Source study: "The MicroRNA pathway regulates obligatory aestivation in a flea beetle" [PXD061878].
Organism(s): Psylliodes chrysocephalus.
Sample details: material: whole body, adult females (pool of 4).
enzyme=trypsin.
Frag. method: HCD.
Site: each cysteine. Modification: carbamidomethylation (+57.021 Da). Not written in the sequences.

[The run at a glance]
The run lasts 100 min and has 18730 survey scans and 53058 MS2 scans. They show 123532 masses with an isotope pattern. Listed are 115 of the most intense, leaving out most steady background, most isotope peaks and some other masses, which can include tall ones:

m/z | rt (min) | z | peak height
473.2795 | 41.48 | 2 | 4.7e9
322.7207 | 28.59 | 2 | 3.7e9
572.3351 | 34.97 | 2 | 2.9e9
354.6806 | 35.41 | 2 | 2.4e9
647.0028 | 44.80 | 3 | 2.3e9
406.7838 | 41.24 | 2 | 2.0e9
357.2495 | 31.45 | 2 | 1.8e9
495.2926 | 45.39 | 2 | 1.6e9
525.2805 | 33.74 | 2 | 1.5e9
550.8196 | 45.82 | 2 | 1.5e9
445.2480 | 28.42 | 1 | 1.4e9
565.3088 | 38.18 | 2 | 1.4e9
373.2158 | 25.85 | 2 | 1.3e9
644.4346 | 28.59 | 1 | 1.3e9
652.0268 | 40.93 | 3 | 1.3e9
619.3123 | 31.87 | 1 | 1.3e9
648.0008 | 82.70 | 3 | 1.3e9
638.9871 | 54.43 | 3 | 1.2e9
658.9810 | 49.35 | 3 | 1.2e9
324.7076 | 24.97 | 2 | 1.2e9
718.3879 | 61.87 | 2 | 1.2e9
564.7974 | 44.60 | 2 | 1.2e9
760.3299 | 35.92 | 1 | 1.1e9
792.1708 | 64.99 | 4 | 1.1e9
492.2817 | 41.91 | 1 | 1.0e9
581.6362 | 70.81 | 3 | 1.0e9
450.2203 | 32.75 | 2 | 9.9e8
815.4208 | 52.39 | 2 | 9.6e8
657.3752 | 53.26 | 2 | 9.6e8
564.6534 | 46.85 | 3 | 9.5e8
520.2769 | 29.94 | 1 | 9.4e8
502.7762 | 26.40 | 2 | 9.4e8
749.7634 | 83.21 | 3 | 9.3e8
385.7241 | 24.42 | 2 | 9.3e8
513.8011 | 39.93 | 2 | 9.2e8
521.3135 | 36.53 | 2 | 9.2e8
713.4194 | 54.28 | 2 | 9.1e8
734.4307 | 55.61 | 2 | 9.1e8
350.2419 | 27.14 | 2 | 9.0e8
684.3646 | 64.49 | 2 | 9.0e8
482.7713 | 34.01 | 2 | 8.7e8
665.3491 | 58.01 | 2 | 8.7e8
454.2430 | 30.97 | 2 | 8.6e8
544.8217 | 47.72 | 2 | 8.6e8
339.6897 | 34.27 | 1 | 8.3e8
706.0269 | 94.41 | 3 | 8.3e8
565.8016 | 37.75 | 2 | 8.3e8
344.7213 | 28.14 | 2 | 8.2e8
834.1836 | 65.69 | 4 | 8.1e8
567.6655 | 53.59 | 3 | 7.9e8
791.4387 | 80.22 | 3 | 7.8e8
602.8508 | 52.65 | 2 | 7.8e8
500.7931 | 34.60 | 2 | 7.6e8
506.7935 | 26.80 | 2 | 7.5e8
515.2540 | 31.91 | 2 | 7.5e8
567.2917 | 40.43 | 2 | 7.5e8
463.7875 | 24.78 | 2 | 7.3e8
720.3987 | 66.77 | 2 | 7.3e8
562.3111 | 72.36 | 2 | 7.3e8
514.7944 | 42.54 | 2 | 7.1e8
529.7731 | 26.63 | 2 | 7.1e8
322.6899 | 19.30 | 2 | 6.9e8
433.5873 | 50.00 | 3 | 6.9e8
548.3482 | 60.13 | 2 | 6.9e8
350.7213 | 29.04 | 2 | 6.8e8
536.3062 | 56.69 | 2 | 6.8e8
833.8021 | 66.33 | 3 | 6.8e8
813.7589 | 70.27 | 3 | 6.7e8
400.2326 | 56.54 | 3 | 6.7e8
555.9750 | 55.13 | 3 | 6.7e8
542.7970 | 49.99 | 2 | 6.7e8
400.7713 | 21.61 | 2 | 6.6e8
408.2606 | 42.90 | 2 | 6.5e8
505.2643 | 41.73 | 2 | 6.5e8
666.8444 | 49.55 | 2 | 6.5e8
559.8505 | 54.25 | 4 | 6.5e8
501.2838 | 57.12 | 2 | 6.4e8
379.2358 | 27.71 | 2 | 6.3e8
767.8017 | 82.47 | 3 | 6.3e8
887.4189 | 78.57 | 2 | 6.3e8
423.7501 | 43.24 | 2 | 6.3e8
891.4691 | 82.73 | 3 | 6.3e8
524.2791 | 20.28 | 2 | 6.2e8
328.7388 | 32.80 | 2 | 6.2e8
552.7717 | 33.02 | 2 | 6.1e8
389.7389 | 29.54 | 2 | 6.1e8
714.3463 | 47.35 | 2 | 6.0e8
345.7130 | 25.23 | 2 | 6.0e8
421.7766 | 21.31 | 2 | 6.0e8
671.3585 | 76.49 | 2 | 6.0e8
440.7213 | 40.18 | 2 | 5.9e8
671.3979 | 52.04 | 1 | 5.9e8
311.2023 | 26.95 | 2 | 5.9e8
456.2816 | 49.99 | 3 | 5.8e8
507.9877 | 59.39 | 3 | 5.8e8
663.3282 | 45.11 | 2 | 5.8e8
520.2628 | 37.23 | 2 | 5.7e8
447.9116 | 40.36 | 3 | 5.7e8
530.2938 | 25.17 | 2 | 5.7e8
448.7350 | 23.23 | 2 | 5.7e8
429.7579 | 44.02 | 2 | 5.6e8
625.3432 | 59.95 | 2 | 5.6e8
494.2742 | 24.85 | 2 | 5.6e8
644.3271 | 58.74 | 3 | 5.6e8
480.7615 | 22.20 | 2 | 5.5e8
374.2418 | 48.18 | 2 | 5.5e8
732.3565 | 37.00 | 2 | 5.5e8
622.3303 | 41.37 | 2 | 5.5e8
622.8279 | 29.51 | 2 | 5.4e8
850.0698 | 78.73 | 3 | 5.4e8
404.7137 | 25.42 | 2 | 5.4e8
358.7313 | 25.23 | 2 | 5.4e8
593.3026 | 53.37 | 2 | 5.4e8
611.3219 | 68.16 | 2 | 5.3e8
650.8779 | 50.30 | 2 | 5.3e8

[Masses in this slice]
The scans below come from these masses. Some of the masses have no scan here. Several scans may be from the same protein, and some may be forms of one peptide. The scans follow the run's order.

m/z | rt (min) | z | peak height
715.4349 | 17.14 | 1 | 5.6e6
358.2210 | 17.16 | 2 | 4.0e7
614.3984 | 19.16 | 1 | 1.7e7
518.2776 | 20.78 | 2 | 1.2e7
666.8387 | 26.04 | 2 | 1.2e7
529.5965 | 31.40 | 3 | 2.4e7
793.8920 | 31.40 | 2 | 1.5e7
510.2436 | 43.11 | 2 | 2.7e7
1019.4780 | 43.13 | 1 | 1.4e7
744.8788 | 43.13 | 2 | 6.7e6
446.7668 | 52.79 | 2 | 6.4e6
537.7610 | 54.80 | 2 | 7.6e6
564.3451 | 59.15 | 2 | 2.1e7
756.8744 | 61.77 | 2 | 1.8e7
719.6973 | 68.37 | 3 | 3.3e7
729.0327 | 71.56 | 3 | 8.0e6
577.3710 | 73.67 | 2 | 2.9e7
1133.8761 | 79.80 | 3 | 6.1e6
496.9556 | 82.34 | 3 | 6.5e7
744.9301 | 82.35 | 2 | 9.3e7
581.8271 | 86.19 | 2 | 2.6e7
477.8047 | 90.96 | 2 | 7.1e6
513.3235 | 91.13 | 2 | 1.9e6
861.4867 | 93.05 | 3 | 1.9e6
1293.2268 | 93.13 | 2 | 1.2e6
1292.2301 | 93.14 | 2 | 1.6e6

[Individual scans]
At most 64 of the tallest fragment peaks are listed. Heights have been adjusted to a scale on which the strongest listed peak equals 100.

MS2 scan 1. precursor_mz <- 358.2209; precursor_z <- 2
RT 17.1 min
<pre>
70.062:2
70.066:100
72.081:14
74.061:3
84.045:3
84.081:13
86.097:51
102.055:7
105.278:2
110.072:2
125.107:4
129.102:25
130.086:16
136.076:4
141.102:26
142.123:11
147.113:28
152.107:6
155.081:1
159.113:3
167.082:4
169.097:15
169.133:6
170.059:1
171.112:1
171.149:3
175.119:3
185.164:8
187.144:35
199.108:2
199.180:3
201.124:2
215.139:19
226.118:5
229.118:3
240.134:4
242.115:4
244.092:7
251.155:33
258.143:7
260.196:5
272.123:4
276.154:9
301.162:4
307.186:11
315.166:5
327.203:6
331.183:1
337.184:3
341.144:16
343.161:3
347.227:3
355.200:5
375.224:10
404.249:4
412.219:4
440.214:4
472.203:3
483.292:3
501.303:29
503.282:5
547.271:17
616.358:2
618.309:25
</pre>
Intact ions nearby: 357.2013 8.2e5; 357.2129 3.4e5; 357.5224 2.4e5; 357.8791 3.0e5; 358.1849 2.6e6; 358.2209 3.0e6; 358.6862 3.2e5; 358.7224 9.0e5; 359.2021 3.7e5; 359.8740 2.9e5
Peptide call: LTPGSIK [95%]
Protein: Calponin-homology (CH) domain-containing protein (PSYICH_LOCUS6428, A0A9P0CT23)
What each peak is:
imm P 70.066
imm L/I 86.097
a2 187.144
y5^2 251.155
y5 501.303
y1 147.113
y1-H2O 129.102
b2 215.139
y1-NH3 130.086
imm K-NH3 84.081
int. GSI 258.143
int. PGSI 355.200
y2 260.196
int. PGS 242.115
int. GSI-H2O 240.134
y4 404.249
int. TPGS 343.161
imm T 74.061
y5-H2O 483.292
y3 347.227
int. SI 201.124
int. TP 199.108
int. TP-CO 171.112
int. PG 155.081

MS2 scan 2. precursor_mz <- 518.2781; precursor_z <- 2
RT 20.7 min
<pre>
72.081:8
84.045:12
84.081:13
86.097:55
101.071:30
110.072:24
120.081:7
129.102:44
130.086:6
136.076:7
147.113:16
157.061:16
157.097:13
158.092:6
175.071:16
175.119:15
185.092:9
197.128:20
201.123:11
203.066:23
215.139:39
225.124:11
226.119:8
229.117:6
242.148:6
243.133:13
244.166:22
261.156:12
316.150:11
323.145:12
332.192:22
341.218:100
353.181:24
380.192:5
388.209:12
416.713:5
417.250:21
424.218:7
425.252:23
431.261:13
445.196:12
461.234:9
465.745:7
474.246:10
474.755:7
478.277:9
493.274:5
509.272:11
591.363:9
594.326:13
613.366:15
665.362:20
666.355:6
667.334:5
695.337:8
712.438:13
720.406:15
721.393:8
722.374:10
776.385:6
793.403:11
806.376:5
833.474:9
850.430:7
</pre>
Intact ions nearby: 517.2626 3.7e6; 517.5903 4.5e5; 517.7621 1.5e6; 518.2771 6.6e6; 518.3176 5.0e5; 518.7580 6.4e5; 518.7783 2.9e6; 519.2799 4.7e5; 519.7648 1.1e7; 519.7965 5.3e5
Peptide call: ELQAYVANK [99%]
Protein: Luciferin 4-monooxygenase (PSYICH_LOCUS13483, A0A9P0D2T8)
What each peak is:
imm L/I 86.097
y1-H2O 129.102
a2 215.139
imm Q 101.071
b3-H2O 353.181
y3 332.192
y6 665.362
y1 147.113
b2 243.133
y4 431.261
y5 594.326
imm K-NH3 84.081
imm E-H2O 84.045
y2 261.156
precursor-H2O^2 509.272
b2-H2O 225.124
imm V 72.081
b4-H2O 424.218
imm Y 136.076
y1-NH3 130.086

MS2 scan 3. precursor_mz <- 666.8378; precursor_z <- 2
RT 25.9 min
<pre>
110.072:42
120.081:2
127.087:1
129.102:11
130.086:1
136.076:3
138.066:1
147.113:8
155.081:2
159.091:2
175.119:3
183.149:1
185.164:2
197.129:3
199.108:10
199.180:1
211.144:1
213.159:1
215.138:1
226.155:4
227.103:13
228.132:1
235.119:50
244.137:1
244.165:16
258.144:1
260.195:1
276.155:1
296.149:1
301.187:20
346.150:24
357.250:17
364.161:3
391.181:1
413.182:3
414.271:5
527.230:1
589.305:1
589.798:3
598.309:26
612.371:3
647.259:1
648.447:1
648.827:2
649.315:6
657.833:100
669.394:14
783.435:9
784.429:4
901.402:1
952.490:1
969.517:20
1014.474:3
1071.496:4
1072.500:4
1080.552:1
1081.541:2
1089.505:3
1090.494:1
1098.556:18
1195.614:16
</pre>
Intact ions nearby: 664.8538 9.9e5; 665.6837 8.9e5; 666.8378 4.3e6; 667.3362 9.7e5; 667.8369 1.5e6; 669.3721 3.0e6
Peptide call: HPEWNGPTLGPK [99%]
Protein: Calponin-homology (CH) domain-containing protein (PSYICH_LOCUS6428, A0A9P0CT23)
What each peak is:
precursor-H2O^2 657.833
b2 235.119
imm H 110.072
y11^2 598.309
b3-H2O 346.150
y9 969.517
y3 301.187
y10 1098.556
y2 244.165
y11 1195.614
y7 669.394
int. PE 227.103
y1-H2O 129.102
int. PT 199.108
y8 783.435
y1 147.113
y4 414.271
y2-H2O 226.155
b10-H2O+i 1072.500
b10-H2O 1071.496
int. PEW 413.182
y6 612.371
y11-NH3^2 589.798
b9-H2O 1014.474
int. TL-H2O 197.129
b3 364.161
b10 1089.505
imm W 159.091
y10-NH3 1081.541
int. GP 155.081
y1-NH3 130.086
y9-NH3 952.490
y11-H2O^2 589.305
b8-H2O 901.402
b5-NH3 647.259
int. GP-CO 127.087
y10-H2O 1080.552
int. TL 215.138

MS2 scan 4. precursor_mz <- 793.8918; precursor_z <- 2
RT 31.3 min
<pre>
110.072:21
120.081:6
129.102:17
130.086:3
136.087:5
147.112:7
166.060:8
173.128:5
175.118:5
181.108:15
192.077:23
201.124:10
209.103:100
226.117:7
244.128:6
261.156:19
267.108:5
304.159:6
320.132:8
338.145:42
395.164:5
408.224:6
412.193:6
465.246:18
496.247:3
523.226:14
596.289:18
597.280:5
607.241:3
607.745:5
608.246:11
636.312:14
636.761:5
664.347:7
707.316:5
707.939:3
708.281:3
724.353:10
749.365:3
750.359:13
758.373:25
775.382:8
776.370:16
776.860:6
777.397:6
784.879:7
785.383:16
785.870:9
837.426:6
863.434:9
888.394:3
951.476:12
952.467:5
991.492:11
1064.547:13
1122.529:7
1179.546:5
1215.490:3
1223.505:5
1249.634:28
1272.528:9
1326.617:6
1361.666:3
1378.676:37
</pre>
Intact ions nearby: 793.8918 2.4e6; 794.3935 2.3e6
Peptide call: AHEGQLNLQMGFNK [99%]
Protein: Calponin-homology (CH) domain-containing protein (PSYICH_LOCUS6428, A0A9P0CT23)
What each peak is:
b2 209.103
b3 338.145
y12 1378.676
y11 1249.634
y13^2 758.373
imm H 110.072
y2 261.156
y4 465.246
y5 596.289
y1-H2O 129.102
precursor-NH3^2 785.383
a2 181.108
b6 636.312
b5 523.226
b7 750.359
y9 1064.547
y8 951.476
b9 991.492
y6 724.353
b8 863.434
b3-H2O 320.132
y1 147.112
precursor-H2O^2 784.879
b10 1122.529
y7 837.426
b12 1326.617
y2-NH3 244.128
y3 408.224
imm F 120.081
int. HE 267.108
b11 1179.546
y6-NH3 707.316
b4 395.164
y13-H2O^2 749.365
y1-NH3 130.086
y12-NH3 1361.666
b9^2 496.247

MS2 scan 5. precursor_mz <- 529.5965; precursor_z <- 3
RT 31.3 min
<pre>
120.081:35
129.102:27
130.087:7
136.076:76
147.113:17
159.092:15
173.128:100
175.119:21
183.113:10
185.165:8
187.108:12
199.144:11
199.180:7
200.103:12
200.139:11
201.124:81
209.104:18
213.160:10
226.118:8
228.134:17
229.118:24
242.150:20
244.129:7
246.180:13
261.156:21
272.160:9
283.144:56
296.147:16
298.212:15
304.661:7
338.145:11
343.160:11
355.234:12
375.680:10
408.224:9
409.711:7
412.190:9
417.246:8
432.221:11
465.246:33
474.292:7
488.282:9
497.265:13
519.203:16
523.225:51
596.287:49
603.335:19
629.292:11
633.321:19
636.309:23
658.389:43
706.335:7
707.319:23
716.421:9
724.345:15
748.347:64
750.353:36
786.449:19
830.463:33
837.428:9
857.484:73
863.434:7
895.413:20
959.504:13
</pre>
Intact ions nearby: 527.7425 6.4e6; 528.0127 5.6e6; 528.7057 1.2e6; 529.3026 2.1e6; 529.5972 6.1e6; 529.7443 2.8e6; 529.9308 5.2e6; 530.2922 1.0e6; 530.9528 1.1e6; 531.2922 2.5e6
Same neutral mass as scan 4, at another charge and at about the same time. Shared peaks include that scan's b8, y1, y2, y3, y4, y5, y6 and y7.
Peptide call: AHEGQLNLQMGFNK [99%]
Protein: Calponin-homology (CH) domain-containing protein (PSYICH_LOCUS6428, A0A9P0CT23)
What each peak is:
b5 523.225
y5 596.287
b7 750.353
imm F 120.081
y4 465.246
y1-H2O 129.102
b6 636.309
y6-NH3 707.319
y2 261.156
b2 209.104
y1 147.113
y6 724.345
b8^2 432.221
b3 338.145
b7^2 375.680
y3 408.224
y7 837.428
y1-NH3 130.087
b8 863.434
y2-NH3 244.129
Likely co-fragmented peptide: VENIELDVK [z=2] - b2 229.118, y2 246.180, b3 343.160, y4 474.292, y5 603.335, y6 716.421, y7 830.463, y8 959.504

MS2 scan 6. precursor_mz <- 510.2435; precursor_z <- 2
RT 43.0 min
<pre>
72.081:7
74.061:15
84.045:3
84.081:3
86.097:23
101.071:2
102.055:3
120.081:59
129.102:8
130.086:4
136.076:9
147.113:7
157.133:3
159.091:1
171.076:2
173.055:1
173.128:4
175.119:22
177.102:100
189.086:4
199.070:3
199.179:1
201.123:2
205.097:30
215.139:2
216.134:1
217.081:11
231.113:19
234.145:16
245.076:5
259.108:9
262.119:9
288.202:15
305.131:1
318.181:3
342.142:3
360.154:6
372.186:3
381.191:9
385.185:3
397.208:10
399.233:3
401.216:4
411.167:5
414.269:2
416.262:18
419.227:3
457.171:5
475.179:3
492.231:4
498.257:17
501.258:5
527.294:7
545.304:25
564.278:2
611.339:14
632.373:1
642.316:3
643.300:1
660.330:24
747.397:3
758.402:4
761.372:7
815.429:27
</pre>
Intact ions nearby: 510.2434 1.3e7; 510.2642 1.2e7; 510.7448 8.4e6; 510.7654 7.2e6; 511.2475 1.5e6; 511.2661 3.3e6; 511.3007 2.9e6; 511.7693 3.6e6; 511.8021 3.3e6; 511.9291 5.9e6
Peptide call: [-17.0265]-QFTDEQLR [99%]
Protein: Calponin-homology (CH) domain-containing protein (PSYICH_LOCUS6428, A0A9P0CT23)
What each peak is:
imm F 120.081
y4 545.304
y5 660.330
imm L/I 86.097
y1 175.119
a2 231.113
y3 416.262
imm T 74.061
y2 288.202
int. TD 217.081
y6^2 381.191
b2 259.108
y6 761.372
y4-H2O 527.294
b3 360.154
int. DE 245.076
b4-H2O 457.171
int. TD-CO 189.086
y5-H2O 642.316
a1 84.045
y3-NH3 399.233
y6-H2O^2 372.186
int. TD-H2O 199.070
b3-H2O 342.142
b4 475.179
imm E 102.055
imm Q 101.071
y5-NH3 643.300
Likely co-fragmented peptide: GFGFITYSK [z=2] - y1 147.113, b2 205.097, y2 234.145, b3 262.119, y3 397.208, y4 498.257, y5 611.339, y6 758.402, y7 815.429

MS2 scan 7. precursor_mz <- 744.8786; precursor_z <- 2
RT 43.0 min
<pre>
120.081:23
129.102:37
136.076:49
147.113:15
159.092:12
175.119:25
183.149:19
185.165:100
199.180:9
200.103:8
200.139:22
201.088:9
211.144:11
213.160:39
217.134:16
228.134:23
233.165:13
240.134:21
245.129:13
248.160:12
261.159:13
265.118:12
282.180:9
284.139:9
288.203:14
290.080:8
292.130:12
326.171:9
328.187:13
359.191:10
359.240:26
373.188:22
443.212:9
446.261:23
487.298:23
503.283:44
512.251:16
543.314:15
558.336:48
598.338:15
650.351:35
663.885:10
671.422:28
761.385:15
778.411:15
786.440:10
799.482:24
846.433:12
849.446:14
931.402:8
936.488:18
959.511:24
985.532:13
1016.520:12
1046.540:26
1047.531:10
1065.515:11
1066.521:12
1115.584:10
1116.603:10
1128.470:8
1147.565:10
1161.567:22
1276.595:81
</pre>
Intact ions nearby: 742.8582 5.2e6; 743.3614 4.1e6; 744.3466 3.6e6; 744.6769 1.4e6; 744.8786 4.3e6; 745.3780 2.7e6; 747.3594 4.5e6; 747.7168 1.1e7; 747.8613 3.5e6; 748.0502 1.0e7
Peptide call: LVDDSCQLAQALR [99%]
Protein: Luciferin 4-monooxygenase (PSYICH_LOCUS13483, A0A9P0D2T8)
What each peak is:
a2 185.165
y11 1276.595
y5 558.336
b2 213.160
y6 671.422
y3 359.240
y9 1046.540
y1 175.119
y7 799.482
y8 959.511
y4 487.298
y10 1161.567
y2 288.203
b3 328.187
b4 443.212
int. AQ 200.103
Likely co-fragmented peptide: EKTPWCEYAESAQFGPTTK [z=3] - y1 147.113, y2 248.160, b3 359.191, y4 446.261, y5 503.283, y6 650.351, y7 778.411, y8 849.446, b7 931.402, y10 1065.515

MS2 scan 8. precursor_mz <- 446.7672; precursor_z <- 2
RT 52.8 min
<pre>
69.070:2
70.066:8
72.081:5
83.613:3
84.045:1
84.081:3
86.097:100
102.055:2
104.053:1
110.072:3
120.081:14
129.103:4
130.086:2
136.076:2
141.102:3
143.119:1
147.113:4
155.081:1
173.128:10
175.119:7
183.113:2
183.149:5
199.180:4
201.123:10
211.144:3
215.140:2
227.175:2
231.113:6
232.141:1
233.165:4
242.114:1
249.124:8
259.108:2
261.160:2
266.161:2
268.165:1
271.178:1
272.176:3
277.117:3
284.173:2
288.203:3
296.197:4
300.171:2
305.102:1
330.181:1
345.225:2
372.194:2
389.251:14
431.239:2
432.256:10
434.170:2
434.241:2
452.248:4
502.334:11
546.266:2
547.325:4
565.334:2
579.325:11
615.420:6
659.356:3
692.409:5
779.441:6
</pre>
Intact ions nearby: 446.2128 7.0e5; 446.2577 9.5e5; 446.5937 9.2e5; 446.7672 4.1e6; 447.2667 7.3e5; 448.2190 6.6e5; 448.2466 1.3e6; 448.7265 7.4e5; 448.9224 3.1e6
Peptide call: ISLFSLGR [99%]
Protein: Calponin-homology (CH) domain-containing protein (PSYICH_LOCUS6428, A0A9P0CT23)
What each peak is:
imm L/I 86.097
imm F 120.081
y5 579.325
b2 201.123
y4 432.256
a2 173.128
y1 175.119
y7 779.441
y6 692.409
int. LF-CO 233.165
b3-H2O 296.197
int. LF 261.160
y3 345.225
b2-H2O 183.113
y2 232.141

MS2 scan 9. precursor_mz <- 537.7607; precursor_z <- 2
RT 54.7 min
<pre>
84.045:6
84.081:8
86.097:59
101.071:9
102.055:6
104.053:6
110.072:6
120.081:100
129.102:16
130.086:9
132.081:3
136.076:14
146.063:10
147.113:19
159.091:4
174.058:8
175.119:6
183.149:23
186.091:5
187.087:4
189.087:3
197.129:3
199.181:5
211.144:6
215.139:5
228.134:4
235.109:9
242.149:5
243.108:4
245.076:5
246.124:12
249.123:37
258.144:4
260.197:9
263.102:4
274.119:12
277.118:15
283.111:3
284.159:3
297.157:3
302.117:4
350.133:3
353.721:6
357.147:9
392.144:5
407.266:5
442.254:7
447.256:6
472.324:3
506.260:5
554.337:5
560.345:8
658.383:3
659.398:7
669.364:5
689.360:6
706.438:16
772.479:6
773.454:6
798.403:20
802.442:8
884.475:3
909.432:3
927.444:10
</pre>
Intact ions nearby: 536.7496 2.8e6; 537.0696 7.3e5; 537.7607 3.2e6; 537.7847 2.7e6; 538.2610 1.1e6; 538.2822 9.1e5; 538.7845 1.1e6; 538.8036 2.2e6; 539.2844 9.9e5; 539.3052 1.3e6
Peptide call: FEEDFFLK [99%]
Protein: Luciferin 4-monooxygenase (PSYICH_LOCUS13483, A0A9P0D2T8)
What each peak is:
imm F 120.081
imm L/I 86.097
a2 249.123
y6 798.403
y1 147.113
y1-H2O 129.102
b2 277.118
y7 927.444
y1-NH3 130.086
int. DF-CO 235.109
y2 260.197
imm K-NH3 84.081
imm E-H2O 84.045
imm E 102.055
y3 407.266
y4 554.337
int. ED 245.076
int. EDF 392.144
y5 669.364
int. DF 263.102
y7-H2O 909.432

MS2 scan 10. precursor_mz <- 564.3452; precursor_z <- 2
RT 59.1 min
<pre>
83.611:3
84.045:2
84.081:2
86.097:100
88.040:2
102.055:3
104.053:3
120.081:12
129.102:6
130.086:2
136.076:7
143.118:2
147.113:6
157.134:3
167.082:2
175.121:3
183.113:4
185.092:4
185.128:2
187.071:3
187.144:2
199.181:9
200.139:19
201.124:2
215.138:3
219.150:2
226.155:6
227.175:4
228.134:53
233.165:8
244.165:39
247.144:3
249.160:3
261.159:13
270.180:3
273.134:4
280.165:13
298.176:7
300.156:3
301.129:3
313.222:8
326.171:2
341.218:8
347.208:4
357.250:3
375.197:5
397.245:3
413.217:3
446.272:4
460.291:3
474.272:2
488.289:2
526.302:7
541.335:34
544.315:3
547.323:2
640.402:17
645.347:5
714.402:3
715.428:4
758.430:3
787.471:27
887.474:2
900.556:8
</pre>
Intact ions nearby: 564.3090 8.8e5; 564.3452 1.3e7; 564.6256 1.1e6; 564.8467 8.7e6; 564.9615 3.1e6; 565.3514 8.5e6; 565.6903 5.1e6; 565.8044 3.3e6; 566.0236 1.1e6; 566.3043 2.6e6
Peptide call: GGIIFVPSIPK [99%]
Protein: Luciferin 4-monooxygenase (PSYICH_LOCUS13483, A0A9P0D2T8)
What each peak is:
imm L/I 86.097
b3 228.134
y2 244.165
y5 541.335
y7 787.471
a3 200.139
y6 640.402
int. IF 261.159
int. PSI-H2O 280.165
imm F 120.081
int. II-CO 199.181
y8 900.556
int. IF-CO 233.165
a4 313.222
b4 341.218
int. PSI 298.176
y1-H2O 129.102
y1 147.113
y2-H2O 226.155
int. PS 185.092
int. II 227.175
int. SI-H2O 183.113
int. FV 247.144
y3 357.250
a5 460.291
int. VPSI 397.245
int. SI 201.124
y1-NH3 130.086
imm K-NH3 84.081
b5 488.289
int. FV-CO 219.150
int. PS-H2O 167.082

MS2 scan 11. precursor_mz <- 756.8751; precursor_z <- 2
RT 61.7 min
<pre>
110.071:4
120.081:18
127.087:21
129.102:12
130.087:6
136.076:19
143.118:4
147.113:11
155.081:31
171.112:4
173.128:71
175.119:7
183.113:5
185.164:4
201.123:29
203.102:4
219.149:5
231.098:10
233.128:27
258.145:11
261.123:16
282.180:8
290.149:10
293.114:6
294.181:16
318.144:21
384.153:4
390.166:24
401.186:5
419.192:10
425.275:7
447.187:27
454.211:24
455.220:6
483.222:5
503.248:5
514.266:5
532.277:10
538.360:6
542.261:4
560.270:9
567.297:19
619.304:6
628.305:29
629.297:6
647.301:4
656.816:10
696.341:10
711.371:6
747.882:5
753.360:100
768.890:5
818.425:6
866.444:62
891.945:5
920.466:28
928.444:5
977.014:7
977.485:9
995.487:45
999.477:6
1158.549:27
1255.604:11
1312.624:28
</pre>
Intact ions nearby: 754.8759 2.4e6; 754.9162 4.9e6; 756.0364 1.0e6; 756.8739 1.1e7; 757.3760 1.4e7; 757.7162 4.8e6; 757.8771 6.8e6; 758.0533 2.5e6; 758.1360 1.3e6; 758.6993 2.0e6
Peptide call: SLGPYEIGELCFK [99%]
Protein: Luciferin 4-monooxygenase (PSYICH_LOCUS13483, A0A9P0D2T8)
What each peak is:
y6 753.360
a2 173.128
y7 866.444
y8 995.487
int. GP 155.081
b2 201.123
y10^2 628.305
y11 1312.624
y9 1158.549
int. PY-CO 233.128
int. GPYE 447.187
y3 454.211
int. PYE 390.166
int. GP-CO 127.087
int. GPY 318.144
imm Y 136.076
y4 567.297
imm F 120.081
y2 294.181
int. PY 261.123
y1-H2O 129.102
y10 1255.604
b3 258.145
y1 147.113
y5 696.341
y11^2 656.816
y8-H2O 977.485
int. PYEIG 560.270
int. YE 293.114
b6-H2O 629.297
y1-NH3 130.087
y10-H2O^2 619.304
b2-H2O 183.113
b9-H2O 928.444
int. PYEI 503.248
int. LG 171.112
b6 647.301
int. LG-CO 143.118

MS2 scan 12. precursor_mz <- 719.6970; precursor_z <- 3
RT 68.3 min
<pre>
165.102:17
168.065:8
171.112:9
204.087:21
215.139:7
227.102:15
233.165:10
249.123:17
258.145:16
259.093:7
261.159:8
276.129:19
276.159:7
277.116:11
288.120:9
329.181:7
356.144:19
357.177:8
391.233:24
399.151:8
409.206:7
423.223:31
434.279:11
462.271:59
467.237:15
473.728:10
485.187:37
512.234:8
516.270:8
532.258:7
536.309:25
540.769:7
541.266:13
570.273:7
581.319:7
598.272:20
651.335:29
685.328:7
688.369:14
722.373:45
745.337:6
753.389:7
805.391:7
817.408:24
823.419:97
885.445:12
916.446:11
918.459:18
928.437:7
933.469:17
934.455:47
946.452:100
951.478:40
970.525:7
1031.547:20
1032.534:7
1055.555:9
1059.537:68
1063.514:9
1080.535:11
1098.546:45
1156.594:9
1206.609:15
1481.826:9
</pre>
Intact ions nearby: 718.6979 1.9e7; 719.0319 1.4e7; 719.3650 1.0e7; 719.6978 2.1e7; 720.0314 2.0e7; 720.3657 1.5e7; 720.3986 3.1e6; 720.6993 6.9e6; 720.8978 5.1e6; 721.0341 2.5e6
Peptide call: KYGLPEEEIFQTADLFEK [99%]
Protein: Calponin-homology (CH) domain-containing protein (PSYICH_LOCUS6428, A0A9P0CT23)
What each peak is:
b8 946.452
y7 823.419
b9 1059.537
b4 462.271
y8-NH3 934.455
y6 722.373
y9 1098.546
y8 951.478
int. PEEE 485.187
y3 423.223
y5 651.335
y4 536.309
b7 817.408
a9 1031.547
int. PEEEI 598.272
int. PEE 356.144
a8 918.459
y16^2 933.469
int. FE-CO 249.123
y2-H2O 258.145
y8-H2O^2 467.237
int. PE 227.102
b10 1206.609
b6 688.369
y9-NH3^2 541.266
y9-H2O 1080.535
int. FE 277.116
a4 434.279
b8^2 473.728
int. IF-CO 233.165
int. GL 171.112
int. TAD 288.120
int. IF 261.159
y2 276.159
int. EE 259.093
b7^2 409.206
y9-H2O^2 540.769
b8-H2O 928.437
int. PEEEIF 745.337

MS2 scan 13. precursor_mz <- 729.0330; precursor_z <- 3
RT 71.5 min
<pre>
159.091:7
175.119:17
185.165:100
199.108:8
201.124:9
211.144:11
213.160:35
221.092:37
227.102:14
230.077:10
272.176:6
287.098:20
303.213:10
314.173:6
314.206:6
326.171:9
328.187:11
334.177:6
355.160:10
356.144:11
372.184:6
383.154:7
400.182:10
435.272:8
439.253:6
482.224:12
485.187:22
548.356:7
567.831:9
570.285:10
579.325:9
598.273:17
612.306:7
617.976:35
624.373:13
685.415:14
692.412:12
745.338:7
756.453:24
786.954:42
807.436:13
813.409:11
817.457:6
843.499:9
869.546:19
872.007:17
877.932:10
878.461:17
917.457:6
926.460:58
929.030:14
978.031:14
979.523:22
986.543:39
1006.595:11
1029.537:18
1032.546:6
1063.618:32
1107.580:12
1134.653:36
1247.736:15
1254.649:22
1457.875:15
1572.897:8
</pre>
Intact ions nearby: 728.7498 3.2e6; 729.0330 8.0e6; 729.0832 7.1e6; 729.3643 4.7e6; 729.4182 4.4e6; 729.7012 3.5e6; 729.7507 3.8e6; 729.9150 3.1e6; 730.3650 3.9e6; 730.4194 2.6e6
Peptide call: YGLPEEEIFQTADLFEKR [99%]
Protein: Calponin-homology (CH) domain-containing protein (PSYICH_LOCUS6428, A0A9P0CT23)
What each peak is:
y15^2 926.460
b2 221.092
y15^3 617.976
int. PEEE 485.187
y8 979.523
y10 1254.649
int. PEEEI 598.273
y1 175.119
y6 807.436
y9 1107.580
y5 692.412
y13^2 813.409
int. PEE 356.144
y2 303.213
y14^2 877.932
y4 579.325
int. PEEEIF 745.338
y15-H2O^2 917.457
b3 334.177

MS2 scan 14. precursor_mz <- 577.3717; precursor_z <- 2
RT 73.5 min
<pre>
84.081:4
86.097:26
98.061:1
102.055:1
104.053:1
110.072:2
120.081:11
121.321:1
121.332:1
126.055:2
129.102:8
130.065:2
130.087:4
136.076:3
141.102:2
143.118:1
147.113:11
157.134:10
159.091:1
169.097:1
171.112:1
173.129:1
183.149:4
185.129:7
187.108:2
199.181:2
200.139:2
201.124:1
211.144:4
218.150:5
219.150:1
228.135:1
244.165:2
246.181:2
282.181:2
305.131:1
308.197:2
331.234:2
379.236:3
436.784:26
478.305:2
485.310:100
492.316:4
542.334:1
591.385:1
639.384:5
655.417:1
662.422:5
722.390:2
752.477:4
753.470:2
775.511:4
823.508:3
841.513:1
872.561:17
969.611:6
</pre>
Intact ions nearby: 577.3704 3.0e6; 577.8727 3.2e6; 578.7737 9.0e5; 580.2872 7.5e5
Peptide call: LAPPLAIFLAK [65%]; LAPPIAIFLAK [30%]
Protein: Luciferin 4-monooxygenase (PSYICH_LOCUS13483, A0A9P0D2T8)
What each peak is for the first candidate:
y9^2 485.310
y8^2 436.784
imm L/I 86.097
y8 872.561
imm F 120.081
y1 147.113
a2 157.134
y1-H2O 129.102
b2 185.129
y9 969.611
int. PPLAIF 639.384
y6 662.422
y2 218.150
y1-NH3 130.087
y7 775.511
int. PL-CO 183.149
int. PL 211.144
imm K-NH3 84.081
b5 492.316
b8 823.508
b4 379.236
y2-H2O 200.139
y4 478.305
b3 282.181
y3 331.234
int. AP-CO 141.102
int. PPL 308.197
int. PLAIFL 655.417
int. AP 169.097
int. PLAIF 542.334
y2-NH3 201.124
y5 591.385

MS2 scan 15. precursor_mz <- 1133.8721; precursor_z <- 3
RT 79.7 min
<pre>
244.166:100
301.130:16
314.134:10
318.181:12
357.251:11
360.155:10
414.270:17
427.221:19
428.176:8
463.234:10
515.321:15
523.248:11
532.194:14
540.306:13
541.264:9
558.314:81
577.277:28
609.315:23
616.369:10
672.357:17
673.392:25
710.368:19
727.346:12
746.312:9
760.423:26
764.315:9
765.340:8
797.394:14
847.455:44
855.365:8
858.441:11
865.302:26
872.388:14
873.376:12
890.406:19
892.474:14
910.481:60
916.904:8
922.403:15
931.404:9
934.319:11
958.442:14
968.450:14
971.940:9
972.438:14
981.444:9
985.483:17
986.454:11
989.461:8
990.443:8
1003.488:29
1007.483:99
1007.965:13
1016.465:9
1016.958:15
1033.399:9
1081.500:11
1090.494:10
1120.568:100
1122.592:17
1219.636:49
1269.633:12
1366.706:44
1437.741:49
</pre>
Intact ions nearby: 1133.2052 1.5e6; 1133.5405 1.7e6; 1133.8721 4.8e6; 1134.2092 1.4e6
Peptide call: TVTPHNFLPFDGDSMDSVAFVLCSSGTTGLPK selected as M+2 [99%]
Protein: Luciferin 4-monooxygenase (PSYICH_LOCUS13483, A0A9P0D2T8)
What each peak is:
y11 1120.568
y2 244.166
y10 1007.483
b8 910.481
y14 1437.741
y12 1219.636
y9 847.455
y13 1366.706
y8 760.423
y7 673.392
int. PHNFL 609.315
y14-H2O^2 710.368
y4 414.270
y5 515.321
b17-H2O^2 922.403
b7 797.394
b18-NH3^2 972.438
b8-H2O 892.474
b11 1269.633
int. VAF 318.181
y3 357.251
y6 616.369
int. PFD 360.155
b19^2 1016.465
b17^2 931.404
b18-H2O^2 971.940

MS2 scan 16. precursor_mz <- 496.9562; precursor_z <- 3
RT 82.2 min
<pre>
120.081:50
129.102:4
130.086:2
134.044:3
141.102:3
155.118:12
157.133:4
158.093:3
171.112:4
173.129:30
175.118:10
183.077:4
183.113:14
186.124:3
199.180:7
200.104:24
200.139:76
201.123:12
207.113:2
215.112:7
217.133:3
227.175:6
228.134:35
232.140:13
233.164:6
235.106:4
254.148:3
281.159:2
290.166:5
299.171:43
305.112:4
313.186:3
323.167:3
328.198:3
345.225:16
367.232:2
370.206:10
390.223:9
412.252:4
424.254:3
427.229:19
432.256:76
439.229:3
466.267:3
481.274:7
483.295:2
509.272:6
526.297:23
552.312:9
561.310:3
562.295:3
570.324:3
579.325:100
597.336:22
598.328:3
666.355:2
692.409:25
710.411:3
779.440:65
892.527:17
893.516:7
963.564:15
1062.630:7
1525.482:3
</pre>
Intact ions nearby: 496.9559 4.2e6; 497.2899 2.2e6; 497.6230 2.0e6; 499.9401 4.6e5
Compared with scan 8, this peptide measures about 596.33 Da heavier. Shared peaks include that scan's y1, y2, y3, y4, y5, y6 and y7.
Peptide call: NIAQVAISLFSLGR [99%]
Protein: Calponin-homology (CH) domain-containing protein (PSYICH_LOCUS6428, A0A9P0CT23)
What each peak is:
y5 579.325
y4 432.256
a2 200.139
y7 779.440
imm F 120.081
b3 299.171
b2 228.134
int. IS-CO 173.129
y6 692.409
int. AQ 200.104
b5 526.297
b6 597.336
b4 427.229
y8 892.527
y3 345.225
y9 963.564
int. IS-H2O 183.113
y2 232.140
int. IS 201.123
y1 175.118
int. AQVA 370.206
y7^2 390.223
y10 1062.630
b9-NH3 893.516
y2-NH3 215.112
b5-NH3 509.272
y5^2 290.166
int. VA 171.112
int. FS 235.106
int. IAQV 412.252
y3-NH3 328.198
y5-NH3 562.295
y5-H2O 561.310
y1-NH3 158.093
int. IAQ 313.186
int. FS-CO 207.113
b3-H2O 281.159

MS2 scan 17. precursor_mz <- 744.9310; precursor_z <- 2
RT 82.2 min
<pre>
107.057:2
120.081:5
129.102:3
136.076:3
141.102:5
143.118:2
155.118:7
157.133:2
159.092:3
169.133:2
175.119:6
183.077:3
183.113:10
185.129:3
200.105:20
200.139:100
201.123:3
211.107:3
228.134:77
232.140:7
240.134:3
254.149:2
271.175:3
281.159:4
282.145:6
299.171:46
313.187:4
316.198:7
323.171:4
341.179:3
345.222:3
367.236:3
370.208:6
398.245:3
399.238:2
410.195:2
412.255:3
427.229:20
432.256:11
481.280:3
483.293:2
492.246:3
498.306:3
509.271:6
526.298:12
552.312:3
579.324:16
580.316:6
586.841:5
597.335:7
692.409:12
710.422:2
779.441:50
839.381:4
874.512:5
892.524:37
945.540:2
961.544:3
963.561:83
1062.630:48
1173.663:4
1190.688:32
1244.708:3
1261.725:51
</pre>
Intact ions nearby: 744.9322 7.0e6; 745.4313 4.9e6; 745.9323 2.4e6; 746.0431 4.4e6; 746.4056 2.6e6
The same neutral mass as scan 16, in a different charge state and at about the same time. Recurring here: scan 16's y3, y4, y5, y6, y7, y8, y9 and y10.
Peptide call: NIAQVAISLFSLGR [99%]
Protein: Calponin-homology (CH) domain-containing protein (PSYICH_LOCUS6428, A0A9P0CT23)
What each peak is:
a2 200.139
y9 963.561
b2 228.134
y12 1261.725
y7 779.441
y10 1062.630
b3 299.171
y8 892.524
y11 1190.688
b4 427.229
y5 579.324
y6 692.409
b5 526.298
y4 432.256
int. IS-H2O 183.113
y2 232.140
b6 597.335
int. AQVA 370.208
y1 175.119
b3-NH3 282.145
b5-NH3 509.271
y8-H2O 874.512
imm F 120.081
y11-H2O^2 586.841
int. IAQ 313.187
b3-H2O 281.159
y11-NH3 1173.663
y3 345.222
b2-NH3 211.107
y12-NH3 1244.708
a5 498.306
int. IS 201.123
a3 271.175
int. IA 185.129
int. IAQV 412.255
a4 399.238
b7 710.422
int. IA-CO 157.133

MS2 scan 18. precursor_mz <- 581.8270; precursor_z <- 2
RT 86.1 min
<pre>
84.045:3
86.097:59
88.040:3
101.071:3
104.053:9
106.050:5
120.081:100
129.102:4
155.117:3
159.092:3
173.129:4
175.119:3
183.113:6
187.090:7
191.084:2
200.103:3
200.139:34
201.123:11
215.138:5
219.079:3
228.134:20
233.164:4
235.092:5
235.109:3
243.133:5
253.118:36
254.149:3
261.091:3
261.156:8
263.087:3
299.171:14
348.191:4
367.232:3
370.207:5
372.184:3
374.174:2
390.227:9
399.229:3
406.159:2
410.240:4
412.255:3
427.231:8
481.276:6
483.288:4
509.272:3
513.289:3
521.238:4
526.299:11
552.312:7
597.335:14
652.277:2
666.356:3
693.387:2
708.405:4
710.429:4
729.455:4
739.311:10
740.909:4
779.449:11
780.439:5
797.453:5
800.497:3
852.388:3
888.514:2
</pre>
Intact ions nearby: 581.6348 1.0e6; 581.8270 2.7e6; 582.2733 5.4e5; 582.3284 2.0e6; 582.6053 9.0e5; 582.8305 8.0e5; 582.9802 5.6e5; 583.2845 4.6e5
Relative to scan 16, this peptide measures about 326.21 Da lighter. Shared peaks include scan 16's b2, b3, b4, b5 and b6. Moved by the same mass: that scan's y4 to 106.050 (y1 here), y5 to 253.118 (y2 here).
Peptide call: NIAQVAISLFS [99%]
Protein: Calponin-homology (CH) domain-containing protein (PSYICH_LOCUS6428, A0A9P0CT23)
What each peak is:
imm F 120.081
imm L/I 86.097
y2 253.118
a2 200.139
b2 228.134
b3 299.171
b6 597.335
int. IS 201.123
b5 526.299
b8-H2O 779.449
b4 427.231
int. IS-H2O 183.113
int. AQVA 370.207
y1 106.050
b8 797.453
int. IS-CO 173.129
b7 710.429
y3-H2O 348.191
y2-H2O 235.109
b5-NH3 509.272
y1-H2O 88.040
int. AQ 200.103
imm Q-NH3 84.045
imm Q 101.071
int. IAQV 412.255
b7-NH3 693.387

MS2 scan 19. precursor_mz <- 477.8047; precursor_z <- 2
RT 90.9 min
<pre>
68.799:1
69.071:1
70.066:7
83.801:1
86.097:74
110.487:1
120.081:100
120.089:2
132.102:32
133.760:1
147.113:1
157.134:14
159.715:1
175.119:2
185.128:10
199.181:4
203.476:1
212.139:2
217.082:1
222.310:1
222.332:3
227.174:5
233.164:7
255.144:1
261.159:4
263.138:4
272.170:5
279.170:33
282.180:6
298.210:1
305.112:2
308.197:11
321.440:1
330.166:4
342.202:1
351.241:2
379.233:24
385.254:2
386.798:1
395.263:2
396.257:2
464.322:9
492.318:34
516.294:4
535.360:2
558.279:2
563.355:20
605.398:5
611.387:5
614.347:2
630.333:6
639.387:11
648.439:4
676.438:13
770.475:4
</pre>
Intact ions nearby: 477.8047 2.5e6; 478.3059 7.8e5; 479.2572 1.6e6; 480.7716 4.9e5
Peptide call: LAPPLAIFL [50%]; LAPPIAIFL [50%]
Protein: Luciferin 4-monooxygenase (PSYICH_LOCUS13483, A0A9P0D2T8)
What each peak is for the first candidate:
imm F 120.081
imm L/I 86.097
b5 492.318
y2 279.170
y1 132.102
b4 379.233
b6 563.355
a2 157.134
b7 676.438
int. PPL 308.197
int. PPLAIF 639.387
b2 185.128
a5 464.322
imm P 70.066
b3 282.180
y2-H2O 261.159
y7 770.475
a7 648.439
a6 535.360
int. PLAI 395.263
a4 351.241
int. LAI 298.210

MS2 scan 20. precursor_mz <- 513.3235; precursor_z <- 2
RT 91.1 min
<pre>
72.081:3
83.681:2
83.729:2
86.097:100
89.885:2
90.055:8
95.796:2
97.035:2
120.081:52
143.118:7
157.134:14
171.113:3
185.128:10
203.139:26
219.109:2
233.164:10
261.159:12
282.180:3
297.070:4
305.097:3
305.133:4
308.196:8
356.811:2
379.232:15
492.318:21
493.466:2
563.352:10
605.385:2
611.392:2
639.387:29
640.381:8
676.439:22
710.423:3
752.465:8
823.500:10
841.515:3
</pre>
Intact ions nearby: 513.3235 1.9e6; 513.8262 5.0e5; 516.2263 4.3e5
Peptide call: LAPPLAIFLA [50%]; LAPPIAIFLA [50%]
Protein: Luciferin 4-monooxygenase (PSYICH_LOCUS13483, A0A9P0D2T8)
What each peak is for the first candidate:
imm L/I 86.097
imm F 120.081
int. PPLAIF 639.387
y2 203.139
b7 676.439
b5 492.318
b4 379.232
a2 157.134
int. IF 261.159
b6 563.352
int. IF-CO 233.164
b2 185.128
b8 823.500
int. PPL 308.196
y1 90.055
y8 841.515
b3 282.180

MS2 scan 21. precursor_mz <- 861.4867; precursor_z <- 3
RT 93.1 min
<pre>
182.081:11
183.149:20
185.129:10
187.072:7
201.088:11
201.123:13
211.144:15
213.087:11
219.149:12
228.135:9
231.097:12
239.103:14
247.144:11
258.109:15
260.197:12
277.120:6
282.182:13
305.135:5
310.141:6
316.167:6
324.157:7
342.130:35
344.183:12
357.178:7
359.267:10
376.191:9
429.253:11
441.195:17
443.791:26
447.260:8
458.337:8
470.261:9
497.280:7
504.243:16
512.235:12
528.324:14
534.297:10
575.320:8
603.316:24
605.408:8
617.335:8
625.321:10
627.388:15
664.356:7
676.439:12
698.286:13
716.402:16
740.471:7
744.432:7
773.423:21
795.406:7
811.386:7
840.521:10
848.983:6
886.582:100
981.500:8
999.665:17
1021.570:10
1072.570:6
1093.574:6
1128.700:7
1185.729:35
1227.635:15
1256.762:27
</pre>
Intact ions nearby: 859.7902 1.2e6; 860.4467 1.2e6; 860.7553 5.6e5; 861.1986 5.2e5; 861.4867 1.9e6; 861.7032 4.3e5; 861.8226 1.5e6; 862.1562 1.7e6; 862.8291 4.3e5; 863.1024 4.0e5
Peptide call: VFEAGVIGLPDEVAGELPIAFVVLK [99%]
Protein: Luciferin 4-monooxygenase (PSYICH_LOCUS13483, A0A9P0D2T8)
What each peak is:
y8 886.582
y11 1185.729
int. PDE 342.130
y12 1256.762
y8^2 443.791
b6 603.316
b8 773.423
int. LP-CO 183.149
y9 999.665
b5 504.243
b7 716.402
b12 1227.635
int. PIAFVV 627.388
int. LP 211.144
int. EAG 258.109
int. PIAFV 528.324
int. PIA 282.182
int. PDEVA 512.235
y6 676.439
a2 219.149
y2 260.197
int. PIAF 429.253
int. PD 213.087
b2 247.144
int. EA 201.088
y3 359.267
int. IA 185.129
b3 376.191
int. AGV 228.135
a6 575.320
y4 458.337
y5 605.408
y10 1128.700
int. EAGV 357.178
int. GE 187.072
y16^2 848.983
int. FE 277.120

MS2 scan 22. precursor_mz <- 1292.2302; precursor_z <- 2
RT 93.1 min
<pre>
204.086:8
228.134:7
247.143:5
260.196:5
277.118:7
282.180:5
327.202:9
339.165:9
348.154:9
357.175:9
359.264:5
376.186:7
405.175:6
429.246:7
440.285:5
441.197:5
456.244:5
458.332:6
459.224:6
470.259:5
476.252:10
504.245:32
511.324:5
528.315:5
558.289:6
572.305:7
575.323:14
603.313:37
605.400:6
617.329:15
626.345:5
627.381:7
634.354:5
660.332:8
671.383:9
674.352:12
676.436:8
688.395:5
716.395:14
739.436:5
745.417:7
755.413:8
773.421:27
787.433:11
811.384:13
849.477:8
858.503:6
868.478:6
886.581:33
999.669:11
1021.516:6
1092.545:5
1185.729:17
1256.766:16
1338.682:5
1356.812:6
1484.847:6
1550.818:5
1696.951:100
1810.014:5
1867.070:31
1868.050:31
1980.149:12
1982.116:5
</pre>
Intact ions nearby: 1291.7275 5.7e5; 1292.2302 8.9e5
Peptide call: VFEAGVIGLPDEVAGELPIAFVVLK selected as M+1 [99%]
Protein: Luciferin 4-monooxygenase (PSYICH_LOCUS13483, A0A9P0D2T8)
What each peak is:
y16 1696.951
b6 603.313
y8 886.581
b5 504.245
y18 1867.070
b8 773.421
y11 1185.729
y12 1256.766
b7 716.395
y19 1980.149
y9 999.669
a5 476.252
int. FEA 348.154
int. EAGV 357.175
int. GVIG 327.202
b8-H2O 755.413
y6 676.436
int. AGV 228.134
int. PIAF 429.246
b3 376.186
int. FE 277.118
b9-H2O 868.478
y5 605.400
y4 458.332
y14 1484.847
int. FEAG 405.175
y17 1810.014
y3 359.264
int. PDEV 441.197
y2 260.196
int. PIA 282.180
int. PIAFV 528.315
b2 247.143

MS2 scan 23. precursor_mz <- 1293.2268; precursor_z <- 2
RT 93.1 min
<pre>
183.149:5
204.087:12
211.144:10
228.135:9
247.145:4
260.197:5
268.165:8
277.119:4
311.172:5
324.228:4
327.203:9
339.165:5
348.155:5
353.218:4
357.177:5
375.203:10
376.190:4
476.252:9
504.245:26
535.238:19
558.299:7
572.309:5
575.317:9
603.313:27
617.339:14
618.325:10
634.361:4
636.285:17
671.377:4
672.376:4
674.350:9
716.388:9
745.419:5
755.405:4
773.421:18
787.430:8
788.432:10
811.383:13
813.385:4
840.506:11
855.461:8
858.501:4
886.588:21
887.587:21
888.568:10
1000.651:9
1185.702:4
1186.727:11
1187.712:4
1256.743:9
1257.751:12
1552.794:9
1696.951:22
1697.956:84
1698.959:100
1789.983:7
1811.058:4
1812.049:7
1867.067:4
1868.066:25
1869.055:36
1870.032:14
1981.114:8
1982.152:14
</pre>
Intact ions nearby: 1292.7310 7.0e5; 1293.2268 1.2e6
Peptide call: VFEAGVIGLPDEVAGELPIAFVVLK selected as M+3 [90%]
Protein: Luciferin 4-monooxygenase (PSYICH_LOCUS13483, A0A9P0D2T8)
What each peak is:
y16+2i 1698.959
y16+i 1697.956
y18+2i 1869.055
b6 603.313
b5 504.245
y18+i 1868.066
y16 1696.951
y8+i 887.587
y8 886.588
b8 773.421
y12+i 1257.751
a5 476.252
b7 716.388
a6 575.317
y12 1256.743
y2 260.197
y18 1867.067
b2 247.145
y11 1185.702
b3 376.190
b8-H2O 755.405

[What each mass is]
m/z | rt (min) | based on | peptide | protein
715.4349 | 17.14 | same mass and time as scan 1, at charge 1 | LTPGSIK | Calponin-homology (CH) domain-containing protein (A0A9P0CT23)
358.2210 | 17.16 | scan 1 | LTPGSIK | Calponin-homology (CH) domain-containing protein (A0A9P0CT23)
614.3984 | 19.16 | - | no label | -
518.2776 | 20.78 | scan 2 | ELQAYVANK | Luciferin 4-monooxygenase (A0A9P0D2T8)
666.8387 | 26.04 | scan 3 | HPEWNGPTLGPK | Calponin-homology (CH) domain-containing protein (A0A9P0CT23)
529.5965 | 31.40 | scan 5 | AHEGQLNLQMGFNK | Calponin-homology (CH) domain-containing protein (A0A9P0CT23)
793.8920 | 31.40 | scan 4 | AHEGQLNLQMGFNK | Calponin-homology (CH) domain-containing protein (A0A9P0CT23)
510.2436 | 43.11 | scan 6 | [-17.0265]-QFTDEQLR | Calponin-homology (CH) domain-containing protein (A0A9P0CT23)
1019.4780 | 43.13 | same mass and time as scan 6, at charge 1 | [-17.0265]-QFTDEQLR | Calponin-homology (CH) domain-containing protein (A0A9P0CT23)
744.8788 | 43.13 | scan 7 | LVDDSCQLAQALR | Luciferin 4-monooxygenase (A0A9P0D2T8)
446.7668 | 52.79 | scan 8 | ISLFSLGR | Calponin-homology (CH) domain-containing protein (A0A9P0CT23)
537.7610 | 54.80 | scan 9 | FEEDFFLK | Luciferin 4-monooxygenase (A0A9P0D2T8)
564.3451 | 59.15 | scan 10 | GGIIFVPSIPK | Luciferin 4-monooxygenase (A0A9P0D2T8)
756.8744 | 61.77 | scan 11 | SLGPYEIGELCFK | Luciferin 4-monooxygenase (A0A9P0D2T8)
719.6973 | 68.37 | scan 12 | KYGLPEEEIFQTADLFEK | Calponin-homology (CH) domain-containing protein (A0A9P0CT23)
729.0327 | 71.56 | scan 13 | YGLPEEEIFQTADLFEKR | Calponin-homology (CH) domain-containing protein (A0A9P0CT23)
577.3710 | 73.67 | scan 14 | LAPPLAIFLAK (I or L uncertain) | Luciferin 4-monooxygenase (A0A9P0D2T8)
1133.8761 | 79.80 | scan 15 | TVTPHNFLPFDGDSMDSVAFVLCSSGTTGLPK selected as M+2 | Luciferin 4-monooxygenase (A0A9P0D2T8)
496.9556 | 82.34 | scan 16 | NIAQVAISLFSLGR | Calponin-homology (CH) domain-containing protein (A0A9P0CT23)
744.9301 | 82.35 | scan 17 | NIAQVAISLFSLGR | Calponin-homology (CH) domain-containing protein (A0A9P0CT23)
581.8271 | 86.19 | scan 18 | NIAQVAISLFS | Calponin-homology (CH) domain-containing protein (A0A9P0CT23)
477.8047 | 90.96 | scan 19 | LAPPLAIFL (I or L uncertain) | Luciferin 4-monooxygenase (A0A9P0D2T8)
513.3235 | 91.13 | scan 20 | LAPPLAIFLA (I or L uncertain) | Luciferin 4-monooxygenase (A0A9P0D2T8)
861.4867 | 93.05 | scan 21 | VFEAGVIGLPDEVAGELPIAFVVLK | Luciferin 4-monooxygenase (A0A9P0D2T8)
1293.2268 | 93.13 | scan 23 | VFEAGVIGLPDEVAGELPIAFVVLK selected as M+3 | Luciferin 4-monooxygenase (A0A9P0D2T8)
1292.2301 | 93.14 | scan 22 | VFEAGVIGLPDEVAGELPIAFVVLK selected as M+1 | Luciferin 4-monooxygenase (A0A9P0D2T8)

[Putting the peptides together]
- Scans 1, 3, 4, 5, 6, 8, 12, 13, 16, 17 and 18: 9 peptides of Calponin-homology (CH) domain-containing protein (PSYICH_LOCUS6428, A0A9P0CT23). These scans cover residues 46-52, 76-108, 113-124 and 132-153 of its 169 residues.
- Scans 2, 7, 9, 10, 11, 14, 15, 19, 20, 21, 22 and 23: 10 peptides of Luciferin 4-monooxygenase (PSYICH_LOCUS13483, A0A9P0D2T8). These scans cover residues 55-67, 175-206, 265-272, 284-294, 378-390, 461-485, 494-502 and 511-521 of its 547 residues.